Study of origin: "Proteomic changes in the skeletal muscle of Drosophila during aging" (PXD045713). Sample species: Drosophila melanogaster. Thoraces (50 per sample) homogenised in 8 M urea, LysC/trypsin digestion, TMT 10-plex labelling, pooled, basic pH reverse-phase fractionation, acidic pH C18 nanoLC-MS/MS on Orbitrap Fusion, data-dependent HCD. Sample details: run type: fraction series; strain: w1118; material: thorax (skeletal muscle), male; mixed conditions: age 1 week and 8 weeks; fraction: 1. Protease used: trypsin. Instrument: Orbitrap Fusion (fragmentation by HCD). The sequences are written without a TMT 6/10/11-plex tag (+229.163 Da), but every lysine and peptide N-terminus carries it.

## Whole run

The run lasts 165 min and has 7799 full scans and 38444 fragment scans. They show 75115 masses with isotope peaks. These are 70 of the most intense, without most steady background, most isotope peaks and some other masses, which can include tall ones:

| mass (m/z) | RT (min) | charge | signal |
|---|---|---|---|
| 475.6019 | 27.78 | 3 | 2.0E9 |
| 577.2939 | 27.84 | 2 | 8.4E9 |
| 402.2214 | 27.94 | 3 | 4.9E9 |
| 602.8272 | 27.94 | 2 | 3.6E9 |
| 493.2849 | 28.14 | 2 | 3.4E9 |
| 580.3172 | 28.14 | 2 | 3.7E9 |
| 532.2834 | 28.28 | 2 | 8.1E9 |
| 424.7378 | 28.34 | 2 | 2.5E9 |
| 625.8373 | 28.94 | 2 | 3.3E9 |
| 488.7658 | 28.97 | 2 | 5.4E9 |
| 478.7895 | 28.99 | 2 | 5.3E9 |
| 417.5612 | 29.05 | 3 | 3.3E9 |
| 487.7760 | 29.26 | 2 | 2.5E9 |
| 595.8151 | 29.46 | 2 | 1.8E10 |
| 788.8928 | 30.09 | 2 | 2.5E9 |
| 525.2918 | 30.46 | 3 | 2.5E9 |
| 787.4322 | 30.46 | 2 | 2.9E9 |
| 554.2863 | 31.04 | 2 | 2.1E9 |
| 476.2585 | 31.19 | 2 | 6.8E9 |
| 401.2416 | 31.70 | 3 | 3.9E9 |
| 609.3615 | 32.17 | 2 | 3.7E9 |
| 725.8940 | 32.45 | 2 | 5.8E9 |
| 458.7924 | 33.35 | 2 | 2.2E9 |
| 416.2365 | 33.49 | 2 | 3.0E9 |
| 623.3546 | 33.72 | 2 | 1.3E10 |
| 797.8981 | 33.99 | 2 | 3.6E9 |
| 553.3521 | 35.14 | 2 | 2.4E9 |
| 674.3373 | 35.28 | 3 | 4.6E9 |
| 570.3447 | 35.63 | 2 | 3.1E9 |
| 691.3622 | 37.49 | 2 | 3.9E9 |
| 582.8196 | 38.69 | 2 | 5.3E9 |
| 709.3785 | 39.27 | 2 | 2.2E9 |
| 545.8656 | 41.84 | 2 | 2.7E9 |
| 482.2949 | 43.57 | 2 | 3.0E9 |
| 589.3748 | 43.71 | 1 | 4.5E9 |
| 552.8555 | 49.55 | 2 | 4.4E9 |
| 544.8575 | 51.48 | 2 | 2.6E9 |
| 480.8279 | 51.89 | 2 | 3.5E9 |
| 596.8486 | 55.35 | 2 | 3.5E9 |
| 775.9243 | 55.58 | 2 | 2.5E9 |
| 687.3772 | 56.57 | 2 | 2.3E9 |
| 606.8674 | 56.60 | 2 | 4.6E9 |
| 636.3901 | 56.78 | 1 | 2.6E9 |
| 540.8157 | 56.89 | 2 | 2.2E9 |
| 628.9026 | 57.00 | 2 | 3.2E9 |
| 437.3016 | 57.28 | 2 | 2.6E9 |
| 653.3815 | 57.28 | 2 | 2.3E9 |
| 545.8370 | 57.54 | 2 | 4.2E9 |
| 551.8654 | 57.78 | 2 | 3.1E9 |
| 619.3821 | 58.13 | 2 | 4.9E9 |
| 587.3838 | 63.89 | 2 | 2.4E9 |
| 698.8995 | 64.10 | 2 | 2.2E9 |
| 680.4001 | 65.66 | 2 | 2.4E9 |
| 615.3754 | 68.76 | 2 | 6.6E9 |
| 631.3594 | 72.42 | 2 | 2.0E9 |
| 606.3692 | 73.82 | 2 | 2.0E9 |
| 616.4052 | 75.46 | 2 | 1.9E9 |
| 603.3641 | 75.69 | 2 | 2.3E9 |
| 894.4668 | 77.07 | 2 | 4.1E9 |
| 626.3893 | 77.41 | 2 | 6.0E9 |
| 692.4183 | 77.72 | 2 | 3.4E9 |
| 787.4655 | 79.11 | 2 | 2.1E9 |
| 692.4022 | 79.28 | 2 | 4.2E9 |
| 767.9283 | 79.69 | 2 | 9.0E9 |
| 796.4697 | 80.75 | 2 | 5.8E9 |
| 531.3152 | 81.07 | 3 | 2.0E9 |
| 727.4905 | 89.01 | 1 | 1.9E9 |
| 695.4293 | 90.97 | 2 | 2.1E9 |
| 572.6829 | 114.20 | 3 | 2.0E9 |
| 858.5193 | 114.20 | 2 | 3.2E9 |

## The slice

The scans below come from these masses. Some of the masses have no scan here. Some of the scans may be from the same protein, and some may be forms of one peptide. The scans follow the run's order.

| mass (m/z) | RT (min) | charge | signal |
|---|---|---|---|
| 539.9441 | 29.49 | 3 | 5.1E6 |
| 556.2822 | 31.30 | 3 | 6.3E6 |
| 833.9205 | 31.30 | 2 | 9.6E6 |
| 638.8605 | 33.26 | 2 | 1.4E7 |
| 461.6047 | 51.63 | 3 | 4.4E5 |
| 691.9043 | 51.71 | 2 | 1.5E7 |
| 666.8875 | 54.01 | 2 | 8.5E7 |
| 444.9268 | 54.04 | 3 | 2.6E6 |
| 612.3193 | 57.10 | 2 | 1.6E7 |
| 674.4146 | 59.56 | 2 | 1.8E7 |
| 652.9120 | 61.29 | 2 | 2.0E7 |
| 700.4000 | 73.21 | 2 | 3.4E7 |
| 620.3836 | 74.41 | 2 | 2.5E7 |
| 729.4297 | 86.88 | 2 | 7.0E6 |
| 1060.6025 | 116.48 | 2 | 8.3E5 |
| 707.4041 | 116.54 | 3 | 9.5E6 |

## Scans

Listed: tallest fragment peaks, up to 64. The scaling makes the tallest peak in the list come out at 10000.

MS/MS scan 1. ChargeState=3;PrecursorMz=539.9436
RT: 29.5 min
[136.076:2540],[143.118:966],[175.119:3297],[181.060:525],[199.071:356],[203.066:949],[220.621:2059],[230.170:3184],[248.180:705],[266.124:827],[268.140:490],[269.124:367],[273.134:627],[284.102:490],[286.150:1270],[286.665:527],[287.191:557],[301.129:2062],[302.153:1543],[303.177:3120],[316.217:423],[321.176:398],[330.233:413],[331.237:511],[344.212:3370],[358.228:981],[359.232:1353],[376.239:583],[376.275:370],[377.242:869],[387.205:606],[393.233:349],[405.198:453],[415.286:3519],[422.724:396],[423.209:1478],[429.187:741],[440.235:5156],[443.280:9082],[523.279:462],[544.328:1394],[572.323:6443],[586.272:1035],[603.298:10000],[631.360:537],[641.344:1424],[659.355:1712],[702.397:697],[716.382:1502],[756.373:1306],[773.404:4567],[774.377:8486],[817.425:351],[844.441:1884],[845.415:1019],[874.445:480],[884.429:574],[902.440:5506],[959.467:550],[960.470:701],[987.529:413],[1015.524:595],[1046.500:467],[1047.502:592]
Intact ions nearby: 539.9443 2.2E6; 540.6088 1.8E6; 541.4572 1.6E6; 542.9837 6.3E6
Proposed sequence: GGVESDAGIYHQR (confidence 0.99)
Protein: Kank, isoform D (Kank, A8DYE0)
Ions assigned: {"y(1)": 175.119, "y(2)": 303.177, "y(3)": 440.235, "y(3) 2+": 220.621, "y(4)": 603.298, "y(4) 2+": 302.153, "y(5)": 716.382, "y(6)": 773.404, "y(6) 2+": 387.205, "y(7)": 844.441, "y(7) 2+": 422.724, "y(8)": 959.467, "y(9)": 1046.500, "b(1)": 287.191, "b(2)": 344.212, "b(3)": 443.280, "b(4)": 572.323, "b(5)": 659.355, "b(6)": 774.377, "b(7)": 845.415, "b(8)": 902.440, "b(9)": 1015.524, "y(2)-NH3": 286.150, "y(3)-NH3": 423.209, "y(4)-NH3": 586.272, "b(5)-H2O": 641.344, "b(6)-H2O": 756.373, "b(8)-H2O": 884.429, "a(2)": 316.217, "a(3)": 415.286, "a(4)": 544.328, "a(5)": 631.360, "a(7)": 817.425, "a(8)": 874.445, "a(9)": 987.529, "internal-SD": 203.066, "internal-HQ": 266.124, "internal-YH-CO": 273.134, "internal-YH": 301.129, "internal-YHQ": 429.187, "immonium Y": 136.076, "tag ion": 230.170, "y(9) M+1": 1047.502}

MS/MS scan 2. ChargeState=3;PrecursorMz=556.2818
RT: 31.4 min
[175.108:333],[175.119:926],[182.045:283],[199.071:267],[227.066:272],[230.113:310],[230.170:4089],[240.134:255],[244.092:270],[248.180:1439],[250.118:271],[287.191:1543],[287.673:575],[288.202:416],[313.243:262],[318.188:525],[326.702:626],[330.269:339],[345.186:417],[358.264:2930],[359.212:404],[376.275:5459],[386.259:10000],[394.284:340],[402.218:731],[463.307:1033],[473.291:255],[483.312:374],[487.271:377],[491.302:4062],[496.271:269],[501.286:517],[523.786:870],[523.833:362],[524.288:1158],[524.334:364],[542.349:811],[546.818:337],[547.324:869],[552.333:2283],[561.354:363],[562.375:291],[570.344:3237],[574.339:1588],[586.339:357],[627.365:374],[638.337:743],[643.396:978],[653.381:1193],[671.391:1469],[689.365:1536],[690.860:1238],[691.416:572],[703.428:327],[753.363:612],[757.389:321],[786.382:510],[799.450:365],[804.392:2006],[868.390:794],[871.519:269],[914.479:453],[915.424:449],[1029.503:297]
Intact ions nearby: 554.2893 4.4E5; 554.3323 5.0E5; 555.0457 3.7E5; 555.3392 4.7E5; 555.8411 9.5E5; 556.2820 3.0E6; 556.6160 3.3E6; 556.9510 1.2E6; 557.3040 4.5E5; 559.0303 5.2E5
Proposed sequence: GVPSTQDDM[+15.9949]DK (confidence 0.99)
Protein: LD30155p (lost, Q9VN21)
Ions assigned: {"y(1)": 376.275, "y(2)": 491.302, "y(3)": 638.337, "y(4)": 753.363, "y(5)": 868.390, "b(1)": 287.191, "b(2)": 386.259, "b(3)": 483.312, "b(4)": 570.344, "b(5)": 671.391, "b(6)": 799.450, "b(7)": 914.479, "b(8)": 1029.503, "y(2)-H2O": 473.291, "y(3)-CH4SO": 574.339, "y(4)-CH4SO": 689.365, "y(5)-CH4SO": 804.392, "b(4)-H2O": 552.333, "b(5)-H2O": 653.381, "a(2)": 358.264, "a(4)": 542.349, "a(5)": 643.396, "internal-TQ": 230.113, "internal-QD": 244.092, "tag ion": 230.170}

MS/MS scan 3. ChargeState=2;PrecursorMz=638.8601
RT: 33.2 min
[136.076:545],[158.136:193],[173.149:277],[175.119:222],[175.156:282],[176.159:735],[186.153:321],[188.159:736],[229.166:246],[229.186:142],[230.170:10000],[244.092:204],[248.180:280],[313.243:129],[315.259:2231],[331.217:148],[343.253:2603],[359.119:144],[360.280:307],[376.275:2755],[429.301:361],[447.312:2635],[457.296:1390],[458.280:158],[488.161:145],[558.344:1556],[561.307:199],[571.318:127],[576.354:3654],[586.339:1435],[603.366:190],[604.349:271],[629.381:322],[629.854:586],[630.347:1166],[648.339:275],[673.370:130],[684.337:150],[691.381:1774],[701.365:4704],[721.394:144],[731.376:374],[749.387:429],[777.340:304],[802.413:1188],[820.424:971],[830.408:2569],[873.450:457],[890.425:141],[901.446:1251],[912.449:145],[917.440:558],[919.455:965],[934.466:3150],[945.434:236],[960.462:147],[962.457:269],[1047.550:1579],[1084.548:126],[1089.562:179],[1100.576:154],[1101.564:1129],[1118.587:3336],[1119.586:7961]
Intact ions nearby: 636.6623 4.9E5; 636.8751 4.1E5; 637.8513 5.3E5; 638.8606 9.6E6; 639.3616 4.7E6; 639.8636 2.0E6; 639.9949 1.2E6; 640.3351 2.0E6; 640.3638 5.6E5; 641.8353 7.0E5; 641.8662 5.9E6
Proposed sequence: LNEDEAK (confidence 0.99)
Protein: Gp150, isoform D (Gp150, Q8MLT4)
Ions assigned: {"y(1)": 376.275, "y(2)": 447.312, "y(3)": 576.354, "y(4)": 691.381, "y(5)": 820.424, "y(6)": 934.466, "b(1)": 343.253, "b(2)": 457.296, "b(3)": 586.339, "b(4)": 701.365, "b(5)": 830.408, "b(6)": 901.446, "y(4)-H2O": 673.370, "y(5)-H2O": 802.413, "y(6)-NH3": 917.440, "b(4)-NH3": 684.337, "a(1)": 315.259, "a(2)": 429.301, "a(3)": 558.344, "a(6)": 873.450, "parent-H2O 2+": 629.854, "parent-NH3 2+": 630.347, "internal-NE": 244.092, "internal-NED": 359.119, "internal-NEDE": 488.161, "tag ion": 230.170}

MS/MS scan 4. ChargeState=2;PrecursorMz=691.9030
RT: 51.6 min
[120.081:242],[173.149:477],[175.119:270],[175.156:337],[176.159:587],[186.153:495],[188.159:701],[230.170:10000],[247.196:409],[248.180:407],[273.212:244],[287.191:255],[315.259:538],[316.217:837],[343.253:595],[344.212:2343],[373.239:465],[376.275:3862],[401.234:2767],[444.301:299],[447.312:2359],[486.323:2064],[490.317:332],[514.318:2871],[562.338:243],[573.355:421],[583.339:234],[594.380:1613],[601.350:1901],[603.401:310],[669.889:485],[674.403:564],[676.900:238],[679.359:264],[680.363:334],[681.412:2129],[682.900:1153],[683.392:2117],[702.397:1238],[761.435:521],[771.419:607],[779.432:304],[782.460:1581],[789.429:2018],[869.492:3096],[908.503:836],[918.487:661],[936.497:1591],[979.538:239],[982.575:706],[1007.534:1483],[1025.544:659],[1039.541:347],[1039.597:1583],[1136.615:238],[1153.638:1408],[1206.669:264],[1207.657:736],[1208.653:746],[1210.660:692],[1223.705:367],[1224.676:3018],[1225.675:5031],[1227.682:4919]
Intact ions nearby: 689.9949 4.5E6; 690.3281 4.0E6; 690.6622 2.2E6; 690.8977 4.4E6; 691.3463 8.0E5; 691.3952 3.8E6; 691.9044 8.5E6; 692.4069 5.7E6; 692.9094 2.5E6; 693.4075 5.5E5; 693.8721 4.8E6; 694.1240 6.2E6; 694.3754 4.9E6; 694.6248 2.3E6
Proposed sequence: NGLSTSFAK (confidence 0.99)
Protein: Probable ubiquitin carboxyl-terminal hydrolase FAF (faf, P55824)
Ions assigned: {"y(1)": 376.275, "y(2)": 447.312, "y(3)": 594.380, "y(4)": 681.412, "y(5)": 782.460, "y(6)": 869.492, "y(7)": 982.575, "y(8)": 1039.597, "b(1)": 344.212, "b(2)": 401.234, "b(3)": 514.318, "b(4)": 601.350, "b(5)": 702.397, "b(6)": 789.429, "b(7)": 936.497, "b(8)": 1007.534, "b(4)-H2O": 583.339, "b(6)-H2O": 771.419, "b(7)-H2O": 918.487, "a(1)": 316.217, "a(2)": 373.239, "a(3)": 486.323, "a(4)": 573.355, "a(5)": 674.403, "a(6)": 761.435, "a(7)": 908.503, "a(8)": 979.538, "parent-H2O 2+": 682.900, "parent-NH3 2+": 683.392, "immonium F": 120.081, "tag ion": 230.170}

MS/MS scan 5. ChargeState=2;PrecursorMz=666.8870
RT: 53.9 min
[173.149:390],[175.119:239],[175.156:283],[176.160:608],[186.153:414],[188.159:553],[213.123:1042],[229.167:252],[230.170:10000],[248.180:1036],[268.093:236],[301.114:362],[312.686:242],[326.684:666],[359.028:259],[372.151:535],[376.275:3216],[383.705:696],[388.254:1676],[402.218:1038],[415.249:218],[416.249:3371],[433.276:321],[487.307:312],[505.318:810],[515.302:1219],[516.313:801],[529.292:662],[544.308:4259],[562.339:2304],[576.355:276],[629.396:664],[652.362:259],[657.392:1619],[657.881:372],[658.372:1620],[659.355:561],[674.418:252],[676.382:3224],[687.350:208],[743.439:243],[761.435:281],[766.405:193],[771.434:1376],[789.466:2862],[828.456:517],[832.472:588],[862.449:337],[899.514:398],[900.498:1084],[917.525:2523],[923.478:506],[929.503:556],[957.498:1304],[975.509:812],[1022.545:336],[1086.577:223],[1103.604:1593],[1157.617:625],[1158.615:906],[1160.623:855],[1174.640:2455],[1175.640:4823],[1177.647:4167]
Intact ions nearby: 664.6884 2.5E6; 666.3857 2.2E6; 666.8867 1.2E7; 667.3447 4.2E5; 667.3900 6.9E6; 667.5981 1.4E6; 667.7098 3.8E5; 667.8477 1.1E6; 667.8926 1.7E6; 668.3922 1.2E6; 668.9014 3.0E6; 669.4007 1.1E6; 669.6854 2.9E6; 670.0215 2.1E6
Proposed sequence: WQLNGEK (confidence 0.99)
Protein: Complex I assembly factor Egm, mitochondrial (Egm, Q5U117)
Ions assigned: {"y(1)": 376.275, "y(2)": 505.318, "y(3)": 562.339, "y(4)": 676.382, "y(5)": 789.466, "y(6)": 917.525, "b(1)": 416.249, "b(2)": 544.308, "b(3)": 657.392, "b(4)": 771.434, "b(5)": 828.456, "b(6)": 957.498, "y(2)-H2O": 487.307, "y(4)-NH3": 659.355, "y(6)-H2O": 899.514, "y(6)-NH3": 900.498, "a(1)": 388.254, "a(2)": 516.313, "a(3)": 629.396, "a(4)": 743.439, "a(6)": 929.503, "parent-H2O 2+": 657.881, "parent-NH3 2+": 658.372, "internal-NGE": 301.114, "tag ion": 230.170}

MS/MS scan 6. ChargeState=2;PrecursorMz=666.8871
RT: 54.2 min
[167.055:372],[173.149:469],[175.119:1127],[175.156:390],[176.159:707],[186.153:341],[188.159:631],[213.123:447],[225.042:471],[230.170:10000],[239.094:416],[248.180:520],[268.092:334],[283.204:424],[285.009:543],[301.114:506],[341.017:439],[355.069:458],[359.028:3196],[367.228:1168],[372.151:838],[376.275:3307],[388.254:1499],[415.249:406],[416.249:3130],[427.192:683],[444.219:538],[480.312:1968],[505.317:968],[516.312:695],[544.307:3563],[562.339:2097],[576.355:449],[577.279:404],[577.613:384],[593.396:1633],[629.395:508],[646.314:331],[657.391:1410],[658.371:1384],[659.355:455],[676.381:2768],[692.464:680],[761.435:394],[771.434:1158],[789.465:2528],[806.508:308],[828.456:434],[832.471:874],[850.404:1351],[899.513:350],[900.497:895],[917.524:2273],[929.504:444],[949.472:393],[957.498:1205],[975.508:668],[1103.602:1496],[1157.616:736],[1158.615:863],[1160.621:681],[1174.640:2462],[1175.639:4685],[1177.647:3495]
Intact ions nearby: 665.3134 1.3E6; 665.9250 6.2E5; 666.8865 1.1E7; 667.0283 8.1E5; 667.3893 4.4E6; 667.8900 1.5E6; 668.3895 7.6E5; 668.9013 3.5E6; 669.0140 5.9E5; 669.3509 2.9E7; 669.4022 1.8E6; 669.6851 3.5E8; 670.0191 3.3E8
Same precursor as scan 5 and at about the same time. Shared peaks include scan 5's b(5), b(6), y(1), y(2), y(3), y(4), y(5) and y(6).
Proposed sequence: WQLNGEK (confidence 0.99)
Protein: Complex I assembly factor Egm, mitochondrial (Egm, Q5U117)
Ions assigned: {"y(1)": 376.275, "y(2)": 505.317, "y(3)": 562.339, "y(4)": 676.381, "y(5)": 789.465, "y(6)": 917.524, "b(1)": 416.249, "b(2)": 544.307, "b(3)": 657.391, "b(4)": 771.434, "b(5)": 828.456, "b(6)": 957.498, "y(4)-NH3": 659.355, "y(6)-H2O": 899.513, "y(6)-NH3": 900.497, "a(1)": 388.254, "a(2)": 516.312, "a(3)": 629.395, "a(6)": 929.504, "parent-NH3 2+": 658.371, "internal-NGE": 301.114, "tag ion": 230.170}

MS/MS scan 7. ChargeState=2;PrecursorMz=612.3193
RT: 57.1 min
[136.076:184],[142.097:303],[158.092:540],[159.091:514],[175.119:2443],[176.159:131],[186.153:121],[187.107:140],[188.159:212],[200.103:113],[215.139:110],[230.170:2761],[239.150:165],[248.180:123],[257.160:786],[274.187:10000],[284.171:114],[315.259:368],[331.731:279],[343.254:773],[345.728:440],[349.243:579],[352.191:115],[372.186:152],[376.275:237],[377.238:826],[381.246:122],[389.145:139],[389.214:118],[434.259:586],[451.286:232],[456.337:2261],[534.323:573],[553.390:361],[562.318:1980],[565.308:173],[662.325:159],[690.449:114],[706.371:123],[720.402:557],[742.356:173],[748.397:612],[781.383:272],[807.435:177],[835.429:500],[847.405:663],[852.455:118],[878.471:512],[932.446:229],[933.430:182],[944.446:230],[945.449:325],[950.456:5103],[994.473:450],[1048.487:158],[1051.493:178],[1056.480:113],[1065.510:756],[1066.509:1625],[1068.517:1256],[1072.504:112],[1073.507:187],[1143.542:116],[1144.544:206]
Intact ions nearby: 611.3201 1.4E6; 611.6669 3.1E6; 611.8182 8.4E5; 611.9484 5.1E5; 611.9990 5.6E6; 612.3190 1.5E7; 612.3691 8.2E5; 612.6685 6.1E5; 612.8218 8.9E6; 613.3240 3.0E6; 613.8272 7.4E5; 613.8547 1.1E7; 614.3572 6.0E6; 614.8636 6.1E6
Proposed sequence: FGQWSDVR (confidence 0.99)
Protein: Homer, isoform E (homer, Q0E8S7)
Ions assigned: {"y(1)": 175.119, "y(2)": 274.187, "y(3)": 389.214, "y(5)": 662.325, "y(7)": 847.405, "b(1)": 377.238, "b(2)": 434.259, "b(3)": 562.318, "b(4)": 748.397, "b(5)": 835.429, "b(6)": 950.456, "y(1)-NH3": 158.092, "y(2)-NH3": 257.160, "y(3)-NH3": 372.186, "b(6)-H2O": 932.446, "b(6)-NH3": 933.430, "a(1)": 349.243, "a(3)": 534.323, "a(4)": 720.402, "a(5)": 807.435, "internal-WSD": 389.145, "immonium W": 159.091, "tag ion": 230.170}

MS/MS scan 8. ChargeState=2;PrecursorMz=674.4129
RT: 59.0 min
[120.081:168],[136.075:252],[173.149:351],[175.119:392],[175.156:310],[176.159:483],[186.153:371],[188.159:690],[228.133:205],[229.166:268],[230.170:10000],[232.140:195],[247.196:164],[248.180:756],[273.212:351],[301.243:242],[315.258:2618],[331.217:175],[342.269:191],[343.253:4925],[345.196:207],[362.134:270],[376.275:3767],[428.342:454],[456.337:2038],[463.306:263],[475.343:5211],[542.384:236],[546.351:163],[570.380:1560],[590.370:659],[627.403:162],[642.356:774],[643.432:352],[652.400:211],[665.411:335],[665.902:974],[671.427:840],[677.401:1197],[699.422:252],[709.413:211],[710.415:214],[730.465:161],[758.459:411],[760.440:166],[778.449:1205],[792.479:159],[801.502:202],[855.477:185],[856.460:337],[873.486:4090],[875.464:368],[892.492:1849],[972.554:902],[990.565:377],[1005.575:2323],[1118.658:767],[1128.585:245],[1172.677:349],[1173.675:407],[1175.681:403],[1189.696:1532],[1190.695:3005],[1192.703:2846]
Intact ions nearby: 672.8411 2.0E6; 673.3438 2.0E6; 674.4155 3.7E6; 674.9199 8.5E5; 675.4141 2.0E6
Proposed sequence: LLNTSDVK (confidence 0.99)
Protein: Homer, isoform E (homer, Q0E8S7)
Ions assigned: {"y(1)": 376.275, "y(2)": 475.343, "y(3)": 590.370, "y(4)": 677.401, "y(5)": 778.449, "y(6)": 892.492, "y(7)": 1005.575, "b(1)": 343.253, "b(2)": 456.337, "b(3)": 570.380, "b(4)": 671.427, "b(5)": 758.459, "b(6)": 873.486, "b(7)": 972.554, "y(5)-H2O": 760.440, "y(6)-NH3": 875.464, "b(6)-H2O": 855.477, "b(6)-NH3": 856.460, "a(1)": 315.258, "a(2)": 428.342, "a(3)": 542.384, "a(4)": 643.432, "a(5)": 730.465, "parent-H2O 2+": 665.411, "parent-NH3 2+": 665.902, "internal-LN": 228.133, "tag ion": 230.170}

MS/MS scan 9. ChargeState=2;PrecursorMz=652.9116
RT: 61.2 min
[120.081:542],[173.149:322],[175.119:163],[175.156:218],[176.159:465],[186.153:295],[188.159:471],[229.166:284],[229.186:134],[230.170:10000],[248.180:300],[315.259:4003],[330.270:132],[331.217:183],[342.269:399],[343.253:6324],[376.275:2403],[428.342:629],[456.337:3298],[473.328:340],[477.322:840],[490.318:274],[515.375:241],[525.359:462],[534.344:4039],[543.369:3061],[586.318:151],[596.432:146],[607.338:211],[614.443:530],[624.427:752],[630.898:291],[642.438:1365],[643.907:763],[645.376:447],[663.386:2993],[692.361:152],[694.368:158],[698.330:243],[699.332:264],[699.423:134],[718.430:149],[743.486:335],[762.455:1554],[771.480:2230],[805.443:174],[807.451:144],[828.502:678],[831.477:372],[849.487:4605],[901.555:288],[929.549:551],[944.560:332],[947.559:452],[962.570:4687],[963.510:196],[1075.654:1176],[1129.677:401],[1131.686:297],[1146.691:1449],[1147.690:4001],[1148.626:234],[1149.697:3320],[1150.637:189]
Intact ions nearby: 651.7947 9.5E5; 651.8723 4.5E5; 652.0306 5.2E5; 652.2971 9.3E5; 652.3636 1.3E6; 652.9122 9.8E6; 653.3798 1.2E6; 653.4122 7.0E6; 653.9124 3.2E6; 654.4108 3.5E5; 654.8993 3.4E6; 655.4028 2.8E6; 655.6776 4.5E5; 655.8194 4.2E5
Proposed sequence: IISVEGTK (confidence 0.99)
Protein: Homer, isoform E (homer, Q0E8S7)
Ions assigned: {"y(1)": 376.275, "y(2)": 477.322, "y(3)": 534.344, "y(4)": 663.386, "y(5)": 762.455, "y(6)": 849.487, "y(7)": 962.570, "b(1)": 343.253, "b(2)": 456.337, "b(3)": 543.369, "b(4)": 642.438, "b(5)": 771.480, "b(6)": 828.502, "b(7)": 929.549, "y(4)-H2O": 645.376, "y(6)-H2O": 831.477, "y(7)-H2O": 944.560, "b(3)-H2O": 525.359, "b(4)-H2O": 624.427, "a(1)": 315.259, "a(2)": 428.342, "a(3)": 515.375, "a(4)": 614.443, "a(5)": 743.486, "a(7)": 901.555, "parent-H2O 2+": 643.907, "tag ion": 230.170}

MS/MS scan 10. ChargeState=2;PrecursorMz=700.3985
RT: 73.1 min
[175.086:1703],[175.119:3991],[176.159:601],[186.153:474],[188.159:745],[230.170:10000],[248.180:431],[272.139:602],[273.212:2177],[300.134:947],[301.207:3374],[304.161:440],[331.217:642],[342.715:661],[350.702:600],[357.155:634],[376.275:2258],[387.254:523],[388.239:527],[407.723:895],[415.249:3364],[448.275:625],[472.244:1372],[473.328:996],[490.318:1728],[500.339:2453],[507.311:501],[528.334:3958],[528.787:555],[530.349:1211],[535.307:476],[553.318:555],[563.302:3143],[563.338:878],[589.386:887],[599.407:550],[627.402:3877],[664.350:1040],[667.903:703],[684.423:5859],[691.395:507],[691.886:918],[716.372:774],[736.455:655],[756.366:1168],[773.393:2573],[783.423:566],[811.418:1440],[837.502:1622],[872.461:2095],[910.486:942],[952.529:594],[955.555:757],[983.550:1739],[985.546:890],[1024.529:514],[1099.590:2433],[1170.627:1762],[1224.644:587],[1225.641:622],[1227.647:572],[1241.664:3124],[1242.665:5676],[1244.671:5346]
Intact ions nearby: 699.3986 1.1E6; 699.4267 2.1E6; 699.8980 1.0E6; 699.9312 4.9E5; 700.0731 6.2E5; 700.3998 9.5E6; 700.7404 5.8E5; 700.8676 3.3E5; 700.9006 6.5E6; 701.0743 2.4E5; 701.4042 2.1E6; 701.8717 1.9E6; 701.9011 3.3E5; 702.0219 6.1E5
Proposed sequence: AFDTFVNK (confidence 0.90)
Protein: Gp150, isoform D (Gp150, Q8MLT4)
Ions assigned: {"y(1)": 376.275, "y(2)": 490.318, "y(3)": 589.386, "y(4)": 736.455, "y(5)": 837.502, "y(6)": 952.529, "y(7)": 1099.590, "b(1)": 301.207, "b(2)": 448.275, "b(3)": 563.302, "b(4)": 664.350, "b(5)": 811.418, "b(6)": 910.486, "b(7)": 1024.529, "a(1)": 273.212, "a(3)": 535.307, "a(5)": 783.423, "parent-H2O 2+": 691.395, "parent-NH3 2+": 691.886, "tag ion": 230.170}

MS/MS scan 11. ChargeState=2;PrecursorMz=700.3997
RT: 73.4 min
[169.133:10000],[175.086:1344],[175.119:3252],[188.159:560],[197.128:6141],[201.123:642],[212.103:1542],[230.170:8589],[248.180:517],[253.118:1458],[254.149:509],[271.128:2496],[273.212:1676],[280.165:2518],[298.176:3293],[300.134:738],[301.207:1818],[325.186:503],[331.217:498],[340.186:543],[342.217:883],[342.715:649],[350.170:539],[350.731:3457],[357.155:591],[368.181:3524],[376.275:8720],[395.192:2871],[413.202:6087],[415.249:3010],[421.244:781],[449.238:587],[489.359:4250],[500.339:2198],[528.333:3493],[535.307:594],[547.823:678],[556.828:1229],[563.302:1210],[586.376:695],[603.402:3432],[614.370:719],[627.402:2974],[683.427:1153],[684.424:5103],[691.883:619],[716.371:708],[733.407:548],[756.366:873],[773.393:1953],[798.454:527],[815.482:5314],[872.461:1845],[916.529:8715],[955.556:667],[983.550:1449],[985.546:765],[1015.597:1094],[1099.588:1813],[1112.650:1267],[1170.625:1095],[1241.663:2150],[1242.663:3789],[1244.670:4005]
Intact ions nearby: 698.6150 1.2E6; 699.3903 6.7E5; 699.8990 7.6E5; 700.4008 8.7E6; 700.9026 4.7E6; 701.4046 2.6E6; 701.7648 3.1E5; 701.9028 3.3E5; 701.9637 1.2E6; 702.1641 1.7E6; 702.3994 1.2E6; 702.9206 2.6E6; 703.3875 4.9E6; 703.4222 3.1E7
The same precursor as scan 10 and at about the same time. Shared peaks include scan 10's b(1), b(3), y(1) and y(7).
Proposed sequence: AFDTFVNK (confidence 0.85)
Protein: Gp150, isoform D (Gp150, Q8MLT4)
Ions assigned: {"y(1)": 376.275, "y(7)": 1099.588, "b(1)": 301.207, "b(3)": 563.302, "a(1)": 273.212, "a(3)": 535.307, "parent-NH3 2+": 691.883, "tag ion": 230.170}

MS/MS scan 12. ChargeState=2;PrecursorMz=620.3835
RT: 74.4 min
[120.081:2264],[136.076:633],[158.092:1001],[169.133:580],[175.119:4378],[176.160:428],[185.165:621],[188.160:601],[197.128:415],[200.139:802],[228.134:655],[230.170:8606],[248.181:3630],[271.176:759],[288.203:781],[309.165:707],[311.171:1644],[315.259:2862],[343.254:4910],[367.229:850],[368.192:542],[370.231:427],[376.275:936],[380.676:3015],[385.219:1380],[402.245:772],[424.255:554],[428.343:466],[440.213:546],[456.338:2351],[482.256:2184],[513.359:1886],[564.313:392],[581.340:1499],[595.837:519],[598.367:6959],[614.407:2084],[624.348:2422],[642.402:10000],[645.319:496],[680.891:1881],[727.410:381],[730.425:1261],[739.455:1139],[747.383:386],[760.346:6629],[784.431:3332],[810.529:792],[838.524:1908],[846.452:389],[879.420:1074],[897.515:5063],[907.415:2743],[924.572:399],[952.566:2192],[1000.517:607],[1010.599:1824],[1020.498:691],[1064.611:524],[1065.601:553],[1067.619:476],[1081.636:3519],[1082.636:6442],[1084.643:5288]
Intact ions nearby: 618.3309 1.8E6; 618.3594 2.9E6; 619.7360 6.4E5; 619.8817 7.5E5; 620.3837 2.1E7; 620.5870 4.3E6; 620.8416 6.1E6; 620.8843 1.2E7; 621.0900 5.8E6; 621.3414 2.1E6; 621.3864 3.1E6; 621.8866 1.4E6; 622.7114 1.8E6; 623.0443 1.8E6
Proposed sequence: LLGEPVNLR (confidence 0.99)
Protein: Probable ubiquitin carboxyl-terminal hydrolase FAF (faf, P55824)
Ions assigned: {"y(1)": 175.119, "y(2)": 288.203, "y(3)": 402.245, "y(5)": 598.367, "y(6)": 727.410, "y(7)": 784.431, "y(8)": 897.515, "b(1)": 343.254, "b(2)": 456.338, "b(3)": 513.359, "b(4)": 642.402, "b(5)": 739.455, "b(6)": 838.524, "b(7)": 952.566, "y(1)-NH3": 158.092, "y(2)-NH3": 271.176, "y(3)-NH3": 385.219, "y(5)-NH3": 581.340, "a(1)": 315.259, "a(2)": 428.343, "a(4)": 614.407, "a(6)": 810.529, "a(7)": 924.572, "internal-PV-CO": 169.133, "internal-PV": 197.128, "internal-NL-CO": 200.139, "internal-NL": 228.134, "internal-PVN": 311.171, "internal-PVNL": 424.255, "internal-EPVN": 440.213, "tag ion": 230.170}

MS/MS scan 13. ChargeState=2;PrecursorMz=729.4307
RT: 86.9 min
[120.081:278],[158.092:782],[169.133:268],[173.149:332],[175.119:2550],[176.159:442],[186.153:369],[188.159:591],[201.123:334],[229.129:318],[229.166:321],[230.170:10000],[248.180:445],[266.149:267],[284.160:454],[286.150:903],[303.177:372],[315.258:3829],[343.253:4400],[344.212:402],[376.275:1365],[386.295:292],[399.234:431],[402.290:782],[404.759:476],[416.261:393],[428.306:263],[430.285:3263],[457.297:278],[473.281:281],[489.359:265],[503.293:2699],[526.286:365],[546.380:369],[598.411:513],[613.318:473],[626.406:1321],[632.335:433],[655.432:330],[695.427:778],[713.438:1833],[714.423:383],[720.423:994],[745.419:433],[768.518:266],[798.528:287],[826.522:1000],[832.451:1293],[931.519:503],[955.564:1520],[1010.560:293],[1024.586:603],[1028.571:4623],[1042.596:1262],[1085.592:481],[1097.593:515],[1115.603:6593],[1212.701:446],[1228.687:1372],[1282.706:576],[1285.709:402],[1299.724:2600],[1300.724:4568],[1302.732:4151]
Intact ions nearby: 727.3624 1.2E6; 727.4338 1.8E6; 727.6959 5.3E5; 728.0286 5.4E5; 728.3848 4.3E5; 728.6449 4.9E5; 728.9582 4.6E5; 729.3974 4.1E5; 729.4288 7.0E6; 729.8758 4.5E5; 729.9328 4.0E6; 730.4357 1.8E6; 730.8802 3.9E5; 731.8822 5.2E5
Proposed sequence: ISPVSLESLGAR (confidence 0.99)
Protein: Kank, isoform D (Kank, A8DYE0)
Ions assigned: {"y(1)": 175.119, "y(3)": 303.177, "y(4)": 416.261, "y(5)": 503.293, "y(6)": 632.335, "y(7)": 745.419, "y(8)": 832.451, "y(9)": 931.519, "y(10)": 1028.571, "y(11)": 1115.603, "b(1)": 343.253, "b(2)": 430.285, "b(4)": 626.406, "b(5)": 713.438, "b(6)": 826.522, "b(7)": 955.564, "b(8)": 1042.596, "b(10)": 1212.701, "y(1)-NH3": 158.092, "y(2)-NH3": 229.129, "y(3)-NH3": 286.150, "y(4)-NH3": 399.234, "y(10)-H2O": 1010.560, "y(11)-H2O": 1097.593, "b(5)-H2O": 695.427, "b(8)-H2O": 1024.586, "a(1)": 315.258, "a(2)": 402.290, "a(4)": 598.411, "a(6)": 798.528, "parent-H2O 2+": 720.423, "internal-SL": 201.123, "internal-SPV-H2O": 266.149, "internal-SPV": 284.160, "internal-PVSLE": 526.286, "internal-PVSLES": 613.318, "tag ion": 230.170}

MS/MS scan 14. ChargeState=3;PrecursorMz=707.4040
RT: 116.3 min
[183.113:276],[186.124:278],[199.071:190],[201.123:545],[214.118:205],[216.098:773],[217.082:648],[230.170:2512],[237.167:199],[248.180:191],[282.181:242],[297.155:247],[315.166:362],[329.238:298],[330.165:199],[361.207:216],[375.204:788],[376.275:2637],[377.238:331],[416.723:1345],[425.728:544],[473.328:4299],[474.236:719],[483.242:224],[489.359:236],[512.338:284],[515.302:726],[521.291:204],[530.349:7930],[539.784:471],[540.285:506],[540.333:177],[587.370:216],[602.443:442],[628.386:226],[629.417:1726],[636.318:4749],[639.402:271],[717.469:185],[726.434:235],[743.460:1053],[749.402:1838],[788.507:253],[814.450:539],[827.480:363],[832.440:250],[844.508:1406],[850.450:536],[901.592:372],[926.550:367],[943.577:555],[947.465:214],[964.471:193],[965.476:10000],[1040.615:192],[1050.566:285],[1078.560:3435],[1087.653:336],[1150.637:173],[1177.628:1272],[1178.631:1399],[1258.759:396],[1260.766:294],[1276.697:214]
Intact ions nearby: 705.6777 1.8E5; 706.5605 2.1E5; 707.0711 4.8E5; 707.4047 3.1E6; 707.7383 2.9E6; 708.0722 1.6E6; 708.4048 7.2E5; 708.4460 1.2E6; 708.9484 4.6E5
Proposed sequence: FGSDITDLVVTNVGPK (confidence 0.99)
Protein: Gp150, isoform D (Gp150, Q8MLT4)
Ions assigned: {"y(1)": 376.275, "y(2)": 473.328, "y(2) 2+": 237.167, "y(3)": 530.349, "y(4)": 629.417, "y(5)": 743.460, "y(6)": 844.508, "y(7)": 943.577, "b(1)": 377.238, "b(3)": 521.291, "b(4)": 636.318, "b(5)": 749.402, "b(6)": 850.450, "b(7)": 965.476, "b(8)": 1078.560, "b(9)": 1177.628, "b(10)": 1276.697, "y(3)-H2O": 512.338, "y(5)-NH3": 726.434, "y(6)-NH3": 827.480, "y(7)-NH3": 926.550, "b(6)-H2O": 832.440, "b(7)-H2O": 947.465, "a(8)": 1050.566, "internal-VT-H2O": 183.113, "internal-NV-CO": 186.124, "internal-TD-H2O": 199.071, "internal-VT": 201.123, "internal-NV": 214.118, "internal-TN": 216.098, "internal-TD": 217.082, "internal-VTN-H2O": 297.155, "internal-VTN": 315.166, "internal-DIT": 330.165, "tag ion": 230.170, "b(9) M+1": 1178.631}

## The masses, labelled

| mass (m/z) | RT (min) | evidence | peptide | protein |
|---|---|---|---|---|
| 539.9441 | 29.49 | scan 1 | GGVESDAGIYHQR | Kank |
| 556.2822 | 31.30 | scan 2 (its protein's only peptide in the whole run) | GVPSTQDDM[+15.9949]DK | lost (rests on one peptide) |
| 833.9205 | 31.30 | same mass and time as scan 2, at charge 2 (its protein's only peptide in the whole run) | GVPSTQDDM[+15.9949]DK | lost (rests on one peptide) |
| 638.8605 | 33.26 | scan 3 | LNEDEAK | Gp150 |
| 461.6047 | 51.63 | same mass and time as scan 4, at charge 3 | NGLSTSFAK | faf |
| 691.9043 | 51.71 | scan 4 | NGLSTSFAK | faf |
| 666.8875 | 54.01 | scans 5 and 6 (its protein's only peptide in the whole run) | WQLNGEK | Egm (rests on one peptide) |
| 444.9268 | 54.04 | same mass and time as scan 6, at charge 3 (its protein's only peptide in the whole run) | WQLNGEK | Egm (rests on one peptide) |
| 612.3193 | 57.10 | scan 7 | FGQWSDVR | homer |
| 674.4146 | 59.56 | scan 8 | LLNTSDVK | homer |
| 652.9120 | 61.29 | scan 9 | IISVEGTK | homer |
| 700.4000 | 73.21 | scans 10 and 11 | AFDTFVNK | Gp150 |
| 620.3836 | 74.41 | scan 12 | LLGEPVNLR | faf |
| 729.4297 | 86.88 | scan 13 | ISPVSLESLGAR | Kank |
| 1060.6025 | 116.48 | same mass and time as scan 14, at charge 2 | FGSDITDLVVTNVGPK | Gp150 |
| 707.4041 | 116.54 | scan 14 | FGSDITDLVVTNVGPK | Gp150 |

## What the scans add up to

- Scans 1 and 13: 2 peptides of Kank, isoform D (Kank, A8DYE0). These scans cover residues 216-228 and 509-520 of its 1339 residues.
- Scans 3, 10, 11 and 14: 3 peptides of Gp150, isoform D (Gp150, Q8MLT4). These scans cover residues 286-301, 830-836 and 931-938 of its 1076 residues.
- Scans 4 and 12: 2 peptides of Probable ubiquitin carboxyl-terminal hydrolase FAF (faf, P55824). These scans cover residues 162-170 and 1788-1796 of its 2778 residues.
- Scans 7, 8 and 9: 3 peptides of Homer, isoform E (homer, Q0E8S7). These scans cover residues 47-54, 74-81 and 176-183 of its 531 residues.